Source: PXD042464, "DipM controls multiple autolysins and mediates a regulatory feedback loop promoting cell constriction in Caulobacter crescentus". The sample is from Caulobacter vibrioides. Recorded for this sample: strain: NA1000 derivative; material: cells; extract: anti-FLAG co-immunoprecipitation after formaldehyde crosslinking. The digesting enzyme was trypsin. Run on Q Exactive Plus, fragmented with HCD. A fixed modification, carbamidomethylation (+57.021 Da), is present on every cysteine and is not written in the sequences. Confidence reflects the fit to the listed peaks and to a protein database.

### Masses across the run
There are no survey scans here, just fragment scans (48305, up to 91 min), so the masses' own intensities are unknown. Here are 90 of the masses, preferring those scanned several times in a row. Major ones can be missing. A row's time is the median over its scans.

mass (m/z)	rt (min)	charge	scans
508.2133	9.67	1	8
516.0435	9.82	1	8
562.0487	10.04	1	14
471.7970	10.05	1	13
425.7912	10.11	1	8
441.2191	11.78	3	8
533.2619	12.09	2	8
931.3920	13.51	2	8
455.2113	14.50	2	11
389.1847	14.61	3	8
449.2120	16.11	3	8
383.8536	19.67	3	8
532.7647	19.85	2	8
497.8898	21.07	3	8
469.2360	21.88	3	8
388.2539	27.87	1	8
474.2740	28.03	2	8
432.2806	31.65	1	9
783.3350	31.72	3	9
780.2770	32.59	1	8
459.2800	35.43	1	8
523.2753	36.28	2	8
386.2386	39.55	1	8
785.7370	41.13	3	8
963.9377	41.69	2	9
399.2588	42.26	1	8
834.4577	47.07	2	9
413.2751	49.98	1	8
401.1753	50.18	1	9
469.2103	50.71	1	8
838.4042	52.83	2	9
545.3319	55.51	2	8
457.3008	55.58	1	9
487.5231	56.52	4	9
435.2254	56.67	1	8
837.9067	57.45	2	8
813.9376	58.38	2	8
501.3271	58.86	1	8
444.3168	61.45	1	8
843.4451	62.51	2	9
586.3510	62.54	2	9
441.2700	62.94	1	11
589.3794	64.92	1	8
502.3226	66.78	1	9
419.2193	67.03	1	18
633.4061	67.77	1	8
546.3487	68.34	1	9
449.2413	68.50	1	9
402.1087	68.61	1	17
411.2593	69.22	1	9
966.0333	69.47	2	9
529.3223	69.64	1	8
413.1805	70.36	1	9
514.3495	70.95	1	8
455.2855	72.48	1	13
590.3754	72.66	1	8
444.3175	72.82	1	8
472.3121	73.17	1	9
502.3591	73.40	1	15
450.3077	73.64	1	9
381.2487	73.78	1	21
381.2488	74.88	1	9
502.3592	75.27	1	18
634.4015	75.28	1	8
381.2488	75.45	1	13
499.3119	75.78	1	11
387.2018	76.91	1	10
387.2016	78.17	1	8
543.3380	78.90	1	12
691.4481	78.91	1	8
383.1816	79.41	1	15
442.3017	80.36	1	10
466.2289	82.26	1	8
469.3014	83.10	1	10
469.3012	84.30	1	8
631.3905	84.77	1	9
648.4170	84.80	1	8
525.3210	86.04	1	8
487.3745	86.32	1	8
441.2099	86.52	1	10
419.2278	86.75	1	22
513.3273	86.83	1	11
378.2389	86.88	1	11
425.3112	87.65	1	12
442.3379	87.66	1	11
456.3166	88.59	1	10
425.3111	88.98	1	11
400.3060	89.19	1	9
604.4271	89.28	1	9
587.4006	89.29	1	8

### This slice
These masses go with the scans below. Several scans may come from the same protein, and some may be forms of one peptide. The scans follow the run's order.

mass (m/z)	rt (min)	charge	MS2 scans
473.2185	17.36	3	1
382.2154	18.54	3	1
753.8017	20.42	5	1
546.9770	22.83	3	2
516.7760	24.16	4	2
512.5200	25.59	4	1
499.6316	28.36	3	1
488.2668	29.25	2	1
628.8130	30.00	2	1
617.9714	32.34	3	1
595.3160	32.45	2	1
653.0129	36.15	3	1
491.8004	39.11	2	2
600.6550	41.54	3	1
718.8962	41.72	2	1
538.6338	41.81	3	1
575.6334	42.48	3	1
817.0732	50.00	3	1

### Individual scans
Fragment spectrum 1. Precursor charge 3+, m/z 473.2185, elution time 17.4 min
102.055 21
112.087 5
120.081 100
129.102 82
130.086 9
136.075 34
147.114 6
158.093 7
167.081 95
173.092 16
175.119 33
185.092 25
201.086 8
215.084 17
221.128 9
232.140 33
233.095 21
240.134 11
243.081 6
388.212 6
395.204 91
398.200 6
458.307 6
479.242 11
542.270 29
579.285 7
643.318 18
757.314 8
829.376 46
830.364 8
Peak annotations: {"a_1+": 102.055, "imm R-NH3": 112.087, "imm F": 120.081, "imm Y": 136.075, "y_1-NH3+": 158.093, "int AE-CO": 173.092, "y_1+": 175.119, "int AE": 201.086, "y_2+": 232.140, "a_2+": 233.095, "b_2-H2O+": 243.081, "y_3+": 395.204, "y_8++": 479.242, "y_4+": 542.270, "y_10++": 579.285, "y_5+": 643.318, "b_7-H2O+": 757.314, "y_7+": 829.376}
Likeliest peptide: EMAEKGETFYGR, 99%
Protein: Multifunctional fatty acid oxidation complex subunit alpha FadJ (CCNA_00074, A0A0H3C4F3)

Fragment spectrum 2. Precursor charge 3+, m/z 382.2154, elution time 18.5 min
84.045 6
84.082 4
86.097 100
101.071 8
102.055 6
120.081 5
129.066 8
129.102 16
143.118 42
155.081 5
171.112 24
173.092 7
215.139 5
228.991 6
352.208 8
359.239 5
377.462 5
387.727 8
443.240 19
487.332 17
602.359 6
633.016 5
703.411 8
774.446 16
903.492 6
Peak annotations: {"imm E-H2O": 84.045, "imm K-NH3": 84.082, "imm L/I": 86.097, "a_2+": 101.071, "imm E": 102.055, "b_2+": 129.066, "y_1-H2O+": 129.102, "int GI-CO": 143.118, "int AT-H2O": 155.081, "int GI": 171.112, "int AT": 173.092, "y_6++": 352.208, "y_7++": 387.727, "y_8-H2O++": 443.240, "y_4+": 487.332, "y_5+": 602.359, "y_6+": 703.411, "y_7+": 774.446, "y_8+": 903.492}
Likeliest peptide: AGIEATDALRK, 99%
Protein: Acetyl-coenzyme A synthetase (acsA, Q9A2I0)

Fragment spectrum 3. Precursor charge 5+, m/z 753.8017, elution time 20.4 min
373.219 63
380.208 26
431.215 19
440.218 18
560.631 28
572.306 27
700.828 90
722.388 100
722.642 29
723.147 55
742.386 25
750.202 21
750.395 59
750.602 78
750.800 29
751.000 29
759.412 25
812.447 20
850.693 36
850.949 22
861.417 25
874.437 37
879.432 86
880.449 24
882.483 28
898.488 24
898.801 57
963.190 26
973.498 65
Peak annotations: {"y_3+": 373.219, "y_7++": 380.208, "b_8-H2O++": 431.215, "b_8++": 440.218, "y_16+++": 560.631, "y_11++": 572.306, "y_14++": 722.388, "y_7-NH3+": 742.386, "prec-H2O^5": 750.202, "prec-NH3^5": 750.395, "prec-NH3^5 isotope": 750.602, "prec-NH3^5 2nd isotope": 750.800, "prec-NH3^5 3rd isotope": 751.000, "y_7+": 759.412, "b_8-H2O+": 861.417, "y_8+": 874.437, "b_8+": 879.432, "b_26+++": 898.488, "y_9+": 973.498}
Likeliest peptide: HTKPTQADPQGGIKNKEAALHVSNVAVVDSNGKPTR, 90%
Protein: Large ribosomal subunit protein uL24 (rplX, B8H4E5)

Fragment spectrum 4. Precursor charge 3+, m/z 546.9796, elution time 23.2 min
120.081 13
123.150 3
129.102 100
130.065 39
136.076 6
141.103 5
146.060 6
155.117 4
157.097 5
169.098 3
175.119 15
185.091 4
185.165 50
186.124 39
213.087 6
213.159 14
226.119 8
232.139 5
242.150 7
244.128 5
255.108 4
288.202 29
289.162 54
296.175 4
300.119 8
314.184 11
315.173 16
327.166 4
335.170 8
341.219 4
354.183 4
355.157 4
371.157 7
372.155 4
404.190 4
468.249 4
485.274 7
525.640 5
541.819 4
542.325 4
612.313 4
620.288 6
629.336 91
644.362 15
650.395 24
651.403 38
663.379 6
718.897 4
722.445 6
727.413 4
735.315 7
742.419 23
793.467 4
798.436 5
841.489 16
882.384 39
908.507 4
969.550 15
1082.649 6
Peak annotations: {"b_2-NH3+": 169.098, "y_1+": 175.119, "b_2+": 186.124, "int GSV-H2O": 226.119, "int GSV": 244.128, "y_2+": 289.162, "b_3-H2O+": 296.175, "b_3+": 314.184, "y_5++": 315.173, "int VLQ": 341.219, "y_3+": 404.190, "y_8++": 485.274, "y_9++": 541.819, "y_9++ isotope": 542.325, "y_5-NH3+": 612.313, "y_5+": 629.336, "y_12++": 663.379, "y_13-NH3++": 718.897, "y_13++": 727.413, "y_6+": 742.419, "b_8+": 798.436, "y_7+": 841.489, "y_8+": 969.550}
Likeliest peptide: GKQGSVLQVLPKDNR, 99%
Protein: Large ribosomal subunit protein uL24 (rplX, B8H4E5)

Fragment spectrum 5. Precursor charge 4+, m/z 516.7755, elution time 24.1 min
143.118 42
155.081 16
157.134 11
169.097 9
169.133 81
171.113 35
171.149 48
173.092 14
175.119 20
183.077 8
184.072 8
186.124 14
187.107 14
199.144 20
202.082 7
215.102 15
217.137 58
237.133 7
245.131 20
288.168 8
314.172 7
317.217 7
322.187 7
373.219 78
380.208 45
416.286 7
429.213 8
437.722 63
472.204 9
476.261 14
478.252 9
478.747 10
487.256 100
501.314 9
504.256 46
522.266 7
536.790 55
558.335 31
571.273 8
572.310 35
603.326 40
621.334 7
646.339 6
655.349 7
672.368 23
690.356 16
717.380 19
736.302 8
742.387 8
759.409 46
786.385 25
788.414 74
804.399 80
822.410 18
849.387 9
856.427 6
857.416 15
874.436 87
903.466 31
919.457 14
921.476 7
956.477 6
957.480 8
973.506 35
Against scan 3, the neutral mass is about 1700.90 Da lighter. The peaks in common include that scan's y_3+, y_7+, y_7++, y_8+, y_9+ and y_11++.
Peak annotations: {"int VA-CO": 143.118, "int VS-H2O": 169.097, "int VA": 171.113, "int VV-CO": 171.149, "a_2+": 173.092, "y_1+": 175.119, "b_2-H2O+": 183.077, "int SN-H2O": 184.072, "int GK": 186.124, "int VS": 187.107, "int VV": 199.144, "int SN": 202.082, "int VD": 215.102, "int HV": 237.133, "int VVD": 314.172, "int ALH": 322.187, "y_3+": 373.219, "y_7++": 380.208, "y_8-NH3++": 429.213, "y_8++": 437.722, "y_9-H2O++": 478.252, "y_9-NH3++": 478.747, "y_9++": 487.256, "y_4+": 501.314, "b_5-H2O+": 504.256, "b_5+": 522.266, "y_10++": 536.790, "y_5+": 558.335, "y_11++": 572.310, "b_6-H2O+": 603.326, "b_6+": 621.334, "y_6-NH3+": 655.349, "b_7-H2O+": 690.356, "y_7-NH3+": 742.387, "y_7+": 759.409, "b_8-H2O+": 804.399, "b_8+": 822.410, "y_8-H2O+": 856.427, "y_8-NH3+": 857.416, "y_8+": 874.436, "b_9-H2O+": 903.466, "b_9+": 921.476, "y_9-NH3+": 956.477, "y_9+": 973.506}
Likeliest peptide: EAALHVSNVAVVDSNGKPTR, 99%
Protein: Large ribosomal subunit protein uL24 (rplX, B8H4E5)

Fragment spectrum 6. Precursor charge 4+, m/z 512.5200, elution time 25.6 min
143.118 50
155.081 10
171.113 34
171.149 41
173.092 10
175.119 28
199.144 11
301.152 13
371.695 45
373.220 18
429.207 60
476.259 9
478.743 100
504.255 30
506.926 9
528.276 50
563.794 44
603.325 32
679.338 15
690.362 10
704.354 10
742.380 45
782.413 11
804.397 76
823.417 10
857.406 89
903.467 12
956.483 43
Peak annotations: {"int VA-CO": 143.118, "int VA": 171.113, "int VV-CO": 171.149, "a_2+": 173.092, "y_1+": 175.119, "int VV": 199.144, "int VSN": 301.152, "y_7++": 371.695, "y_3+": 373.220, "y_8++": 429.207, "y_9++": 478.743, "b_5-H2O+": 504.255, "y_10++": 528.276, "y_11++": 563.794, "b_6-H2O+": 603.325, "b_7-H2O+": 690.362, "y_7+": 742.380, "b_8-H2O+": 804.397, "y_16-NH3++": 823.417, "y_8+": 857.406, "b_9-H2O+": 903.467, "y_9+": 956.483}
Likeliest peptide: EAALHVSNVAVVDSN(-nh3)GKPTR, 40%
Protein: Large ribosomal subunit protein uL24 (rplX, B8H4E5), if the peptide is right

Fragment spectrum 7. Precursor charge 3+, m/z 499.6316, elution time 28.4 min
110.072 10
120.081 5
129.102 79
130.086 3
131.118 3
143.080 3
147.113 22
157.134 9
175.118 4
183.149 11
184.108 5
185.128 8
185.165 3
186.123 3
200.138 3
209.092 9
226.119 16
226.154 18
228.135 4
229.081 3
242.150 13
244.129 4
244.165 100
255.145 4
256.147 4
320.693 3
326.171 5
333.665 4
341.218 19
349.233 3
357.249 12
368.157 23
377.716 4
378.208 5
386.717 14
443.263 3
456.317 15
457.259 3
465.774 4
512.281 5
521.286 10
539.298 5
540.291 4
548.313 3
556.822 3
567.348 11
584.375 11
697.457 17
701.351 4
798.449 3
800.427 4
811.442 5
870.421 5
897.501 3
Peak annotations: {"y_1-H2O+": 129.102, "y_1-NH3+": 130.086, "y_1+": 147.113, "int KG": 186.123, "int QV-CO": 200.138, "b_2-H2O+": 226.119, "y_2-H2O+": 226.154, "int QV": 228.135, "int LQ": 242.150, "b_2+": 244.129, "y_2+": 244.165, "int VLQ": 341.218, "y_6++": 349.233, "y_3+": 357.249, "y_4+": 456.317, "b_9++": 457.259, "b_10-H2O++": 512.281, "b_10++": 521.286, "b_5-H2O+": 539.298, "y_5-NH3+": 567.348, "y_5+": 584.375, "y_6+": 697.457, "b_7+": 701.351, "b_8+": 800.427}
Likeliest peptide: DKGKQGSVLQVLPK, 99%
Protein: Large ribosomal subunit protein uL24 (rplX, B8H4E5)

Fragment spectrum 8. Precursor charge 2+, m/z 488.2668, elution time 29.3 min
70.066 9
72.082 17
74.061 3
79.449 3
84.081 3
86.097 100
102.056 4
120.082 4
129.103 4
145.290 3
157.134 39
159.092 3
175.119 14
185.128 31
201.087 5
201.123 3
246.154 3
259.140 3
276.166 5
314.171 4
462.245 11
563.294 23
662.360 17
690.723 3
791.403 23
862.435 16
Peak annotations: {"imm V": 72.082, "imm T": 74.061, "imm L/I": 86.097, "imm E": 102.056, "a_2+": 157.134, "imm W": 159.092, "y_1+": 175.119, "b_2+": 185.128, "int AE": 201.087, "int VT": 201.123, "y_2-NH3+": 259.140, "y_2+": 276.166, "b_3+": 314.171, "y_3+": 462.245, "y_4+": 563.294, "y_5+": 662.360, "y_6+": 791.403, "y_7+": 862.435}
Likeliest peptide: LAEVTWTR, 99%
Protein: Zinc metalloprotease (CCNA_03619, A0A0H3CCN8)

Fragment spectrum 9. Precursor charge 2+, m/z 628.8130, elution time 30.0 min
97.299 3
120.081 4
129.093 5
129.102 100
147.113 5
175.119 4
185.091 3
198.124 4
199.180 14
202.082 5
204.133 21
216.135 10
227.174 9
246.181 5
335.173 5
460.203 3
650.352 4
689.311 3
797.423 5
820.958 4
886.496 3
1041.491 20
Peak annotations: {"imm F": 120.081, "y_1-H2O+": 129.102, "y_1+": 147.113, "b_2-H2O+": 198.124, "y_2+": 204.133, "b_2+": 216.135, "y_3+": 335.173, "b_4+": 460.203, "y_6+": 650.352, "y_7+": 797.423, "y_9+": 1041.491}
Likeliest peptide: SKDEFTTLMGK, 99%
Protein: Zinc metalloprotease (CCNA_03619, A0A0H3CCN8)

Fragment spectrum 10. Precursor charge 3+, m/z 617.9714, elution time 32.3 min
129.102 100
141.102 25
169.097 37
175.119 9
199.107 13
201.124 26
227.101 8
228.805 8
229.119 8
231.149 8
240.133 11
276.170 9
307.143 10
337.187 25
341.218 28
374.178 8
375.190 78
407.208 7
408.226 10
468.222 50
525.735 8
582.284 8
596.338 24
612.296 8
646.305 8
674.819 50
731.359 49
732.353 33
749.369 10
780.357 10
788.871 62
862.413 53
Peak annotations: {"y_1+": 175.119, "int DL-CO": 201.124, "int DL": 229.119, "b_2+": 276.170, "y_6++": 375.190, "y_3+": 407.208, "y_8++": 468.222, "y_9++": 525.735, "y_10++": 582.284, "prec-NH3+++": 612.296, "y_11++": 646.305, "y_12++": 674.819, "y_13++": 731.359, "y_6-NH3+": 732.353, "y_6+": 749.369, "y_14-NH3++": 780.357, "y_14++": 788.871, "y_15++": 862.413}
Likeliest peptide: KFDLGQIDADGRETMR, 99%
Protein: DnaJ-class molecular chaperone (CCNA_02860, A0A0H3CBN0)

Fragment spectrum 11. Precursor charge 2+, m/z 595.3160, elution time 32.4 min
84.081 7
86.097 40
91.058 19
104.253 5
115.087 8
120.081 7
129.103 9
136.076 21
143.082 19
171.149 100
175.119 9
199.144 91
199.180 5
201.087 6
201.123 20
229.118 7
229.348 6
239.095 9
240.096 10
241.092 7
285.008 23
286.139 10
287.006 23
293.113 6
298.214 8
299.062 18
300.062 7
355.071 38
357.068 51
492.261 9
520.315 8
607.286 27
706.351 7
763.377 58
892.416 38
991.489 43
Peak annotations: {"a_2+": 171.149, "y_1+": 175.119, "b_2+": 199.144, "int VE-CO": 201.123, "int VE": 229.118, "int VEG": 286.139, "b_3+": 298.214, "y_4+": 492.261, "y_5+": 607.286, "y_6+": 706.351, "y_7+": 763.377, "y_8+": 892.416, "y_9+": 991.489}
Likeliest peptide: VVVEGVN(deam)MVSR, 98%
Protein: Large ribosomal subunit protein uL24 (rplX, B8H4E5)

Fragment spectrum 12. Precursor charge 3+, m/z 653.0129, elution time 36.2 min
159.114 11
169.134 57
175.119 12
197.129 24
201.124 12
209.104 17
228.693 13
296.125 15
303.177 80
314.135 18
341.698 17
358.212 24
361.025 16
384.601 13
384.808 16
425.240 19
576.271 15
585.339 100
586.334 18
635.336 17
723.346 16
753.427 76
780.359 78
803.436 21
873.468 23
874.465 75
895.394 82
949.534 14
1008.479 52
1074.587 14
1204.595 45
Peak annotations: {"int PV-CO": 169.134, "y_1+": 175.119, "int PV": 197.129, "int SL": 201.124, "y_2+": 303.177, "b_7++": 341.698, "int PVLD": 425.240, "y_5+": 576.271, "b_6+": 585.339, "y_6+": 723.346, "b_8+": 753.427, "y_7+": 780.359, "y_8+": 895.394, "b_10+": 949.534, "y_9+": 1008.479, "y_11+": 1204.595}
Likeliest peptide: ASLKGQPAPVLDGFTGDQR, 90%
Protein: Zinc metalloprotease (CCNA_03619, A0A0H3CCN8)

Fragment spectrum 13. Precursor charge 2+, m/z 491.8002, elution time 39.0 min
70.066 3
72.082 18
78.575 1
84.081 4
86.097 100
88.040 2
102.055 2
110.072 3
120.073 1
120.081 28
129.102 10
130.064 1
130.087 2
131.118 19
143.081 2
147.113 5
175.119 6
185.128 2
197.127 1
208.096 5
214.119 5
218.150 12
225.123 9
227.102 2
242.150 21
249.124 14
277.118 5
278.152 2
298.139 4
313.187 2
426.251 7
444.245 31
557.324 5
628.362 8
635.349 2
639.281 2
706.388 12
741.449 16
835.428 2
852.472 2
Peak annotations: {"imm P": 70.066, "imm K-NH3": 84.081, "imm L/I": 86.097, "imm E": 102.055, "y_1-H2O+": 129.102, "y_1-NH3+": 130.087, "y_1+": 147.113, "int LA": 185.128, "y_2+": 218.150, "b_2-NH3+": 225.123, "int PE": 227.102, "b_2+": 242.150, "int PEA": 298.139, "int QLA": 313.187, "y_8-H2O++": 426.251, "y_4+": 444.245, "y_5+": 557.324, "y_6+": 628.362, "y_7+": 741.449}
Likeliest peptide: IQLALPEAK, 99%
Protein: Multifunctional fatty acid oxidation complex subunit alpha FadJ (CCNA_00074, A0A0H3C4F3)

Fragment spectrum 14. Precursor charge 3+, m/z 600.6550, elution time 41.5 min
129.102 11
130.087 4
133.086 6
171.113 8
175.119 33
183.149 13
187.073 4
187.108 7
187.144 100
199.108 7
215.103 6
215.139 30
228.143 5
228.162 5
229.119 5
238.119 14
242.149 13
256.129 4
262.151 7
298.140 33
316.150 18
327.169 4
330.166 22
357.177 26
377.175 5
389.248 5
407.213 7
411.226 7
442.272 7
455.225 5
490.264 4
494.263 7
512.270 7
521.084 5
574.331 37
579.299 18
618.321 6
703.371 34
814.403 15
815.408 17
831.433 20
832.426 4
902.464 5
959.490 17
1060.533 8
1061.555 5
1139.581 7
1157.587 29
Peak annotations: {"int PT-CO": 171.113, "y_1+": 175.119, "int EG": 187.073, "int DV-CO": 187.108, "a_2+": 187.144, "int PT": 199.108, "int DV": 215.103, "b_2+": 215.139, "int ID": 229.119, "int PTG-H2O": 238.119, "int PTG": 256.129, "int DVT-H2O": 298.140, "int DVT": 316.150, "b_3+": 330.166, "y_3+": 389.248, "y_7-H2O++": 407.213, "b_4-H2O+": 411.226, "int PTGAQ": 455.225, "b_5-H2O+": 512.270, "y_5+": 574.331, "y_11++": 579.299, "y_6+": 703.371, "y_7-NH3+": 814.403, "y_7+": 831.433, "y_8+": 902.464, "y_9+": 959.490, "y_10+": 1060.533, "y_11-H2O+": 1139.581, "y_11+": 1157.587}
Likeliest peptide: TIDVTIPTGAQEGQTLR, 99%
Protein: DnaJ-class molecular chaperone (CCNA_02860, A0A0H3CBN0)

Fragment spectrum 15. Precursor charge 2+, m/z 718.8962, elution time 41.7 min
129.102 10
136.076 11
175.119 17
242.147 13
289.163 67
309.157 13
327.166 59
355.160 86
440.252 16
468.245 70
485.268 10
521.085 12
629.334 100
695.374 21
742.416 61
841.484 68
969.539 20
Relative to scan 4, this peptide measures about 202.14 Da lighter. The peaks in common include scan 4's y_1+, y_2+, y_5+, y_6+, y_7+, y_8+ and y_8++.
Peak annotations: {"y_1+": 175.119, "int LQ": 242.147, "y_2+": 289.163, "a_4+": 327.166, "b_4+": 355.160, "a_5+": 440.252, "b_5+": 468.245, "y_8++": 485.268, "y_5+": 629.334, "b_7+": 695.374, "y_6+": 742.416, "y_7+": 841.484, "y_8+": 969.539}
Likeliest peptide: (pyro)-QGSVLQVLPKDNR, 99%
Protein: Large ribosomal subunit protein uL24 (rplX, B8H4E5)

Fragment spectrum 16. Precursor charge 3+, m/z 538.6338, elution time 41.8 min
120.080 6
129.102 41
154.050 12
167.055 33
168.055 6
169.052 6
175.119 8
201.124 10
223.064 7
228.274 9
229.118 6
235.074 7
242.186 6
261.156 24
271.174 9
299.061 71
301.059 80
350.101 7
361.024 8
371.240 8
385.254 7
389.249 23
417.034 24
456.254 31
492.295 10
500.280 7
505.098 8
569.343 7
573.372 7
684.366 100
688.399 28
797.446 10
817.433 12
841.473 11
Peak annotations: {"y_1-H2O+": 129.102, "y_3+": 261.156, "y_4-H2O+": 371.240, "y_4+": 389.249, "b_4+": 456.254, "b_5+": 569.343, "y_6+": 573.372, "b_6+": 684.366, "y_7+": 688.399, "b_7+": 797.446, "y_8+": 817.433}
Likeliest peptide: ARLDIDLEDAIKGGK, 99%
Protein: DnaJ-class molecular chaperone (CCNA_02860, A0A0H3CBN0)

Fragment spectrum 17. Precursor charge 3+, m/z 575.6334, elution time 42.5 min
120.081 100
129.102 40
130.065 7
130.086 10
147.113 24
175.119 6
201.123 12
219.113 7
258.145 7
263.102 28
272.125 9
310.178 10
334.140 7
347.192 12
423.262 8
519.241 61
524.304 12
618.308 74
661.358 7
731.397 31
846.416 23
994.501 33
Peak annotations: {"imm F": 120.081, "y_1-H2O+": 129.102, "y_1-NH3+": 130.086, "y_1+": 147.113, "int AF": 219.113, "y_2-H2O+": 258.145, "int FD": 263.102, "int VGD": 272.125, "int AFD": 334.140, "y_3+": 347.192, "y_5+": 519.241, "y_6+": 618.308, "b_6+": 661.358, "y_7+": 731.397, "y_8+": 846.416, "b_9+": 994.501}
Likeliest peptide: FKQVSAAFDIVGDAEK, 90%
Protein: DnaJ-class molecular chaperone (CCNA_02860, A0A0H3CBN0)

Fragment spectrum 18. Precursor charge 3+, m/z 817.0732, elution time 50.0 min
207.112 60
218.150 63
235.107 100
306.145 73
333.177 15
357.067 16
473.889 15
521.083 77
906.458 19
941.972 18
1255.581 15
Peak annotations: {"a_2+": 207.112, "y_2+": 218.150, "b_2+": 235.107, "b_3+": 306.145, "y_3+": 333.177}
Likeliest peptide: AYAVYAGAGGLSLPDRDYYLDAK, 60%
Protein: Zinc metalloprotease (CCNA_03619, A0A0H3CCN8), if the peptide is right

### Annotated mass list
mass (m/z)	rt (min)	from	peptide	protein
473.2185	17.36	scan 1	EMAEKGETFYGR	Multifunctional fatty acid oxidation complex subunit alpha FadJ (A0A0H3C4F3)
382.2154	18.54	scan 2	AGIEATDALRK	acsA
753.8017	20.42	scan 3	HTKPTQADPQGGIKNKEAALHVSNVAVVDSNGKPTR	rplX
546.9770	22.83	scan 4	GKQGSVLQVLPKDNR	rplX
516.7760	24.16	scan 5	EAALHVSNVAVVDSNGKPTR	rplX
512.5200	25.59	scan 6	EAALHVSNVAVVDSN(-nh3)GKPTR (only a guess)	rplX, if the peptide is right
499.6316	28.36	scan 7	DKGKQGSVLQVLPK	rplX
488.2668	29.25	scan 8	LAEVTWTR	Zinc metalloprotease (A0A0H3CCN8)
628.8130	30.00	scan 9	SKDEFTTLMGK	Zinc metalloprotease (A0A0H3CCN8)
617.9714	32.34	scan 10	KFDLGQIDADGRETMR	DnaJ-class molecular chaperone (A0A0H3CBN0)
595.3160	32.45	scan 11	VVVEGVN(deam)MVSR	rplX
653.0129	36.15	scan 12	ASLKGQPAPVLDGFTGDQR	Zinc metalloprotease (A0A0H3CCN8)
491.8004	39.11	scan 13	IQLALPEAK	Multifunctional fatty acid oxidation complex subunit alpha FadJ (A0A0H3C4F3)
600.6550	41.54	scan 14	TIDVTIPTGAQEGQTLR	DnaJ-class molecular chaperone (A0A0H3CBN0)
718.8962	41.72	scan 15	(pyro)-QGSVLQVLPKDNR	rplX
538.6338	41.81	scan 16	ARLDIDLEDAIKGGK	DnaJ-class molecular chaperone (A0A0H3CBN0)
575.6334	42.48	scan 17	FKQVSAAFDIVGDAEK	DnaJ-class molecular chaperone (A0A0H3CBN0)
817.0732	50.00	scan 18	AYAVYAGAGGLSLPDRDYYLDAK (uncertain)	Zinc metalloprotease (A0A0H3CCN8), if the peptide is right

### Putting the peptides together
- Scans 1 and 13: 2 peptides of Multifunctional fatty acid oxidation complex subunit alpha FadJ (CCNA_00074, A0A0H3C4F3). These scans cover residues 142-150 and 713-724 of its 733 residues.
- Scans 3, 4, 5, 7, 11 and 15: 6 peptides of Large ribosomal subunit protein uL24 (rplX, B8H4E5). These scans cover residues 18-81 of its 104 residues. Scan 6 may belong here too.
- Scans 8, 9 and 12: 3 peptides of Zinc metalloprotease (CCNA_03619, A0A0H3CCN8). These scans cover residues 168-178, 261-268 and 621-639 of its 706 residues. Scan 18 may belong here too.
- Scans 10, 14, 16 and 17: 4 peptides of DnaJ-class molecular chaperone (CCNA_02860, A0A0H3CBN0). These scans cover residues 46-61, 64-79, 149-163 and 173-189 of its 314 residues.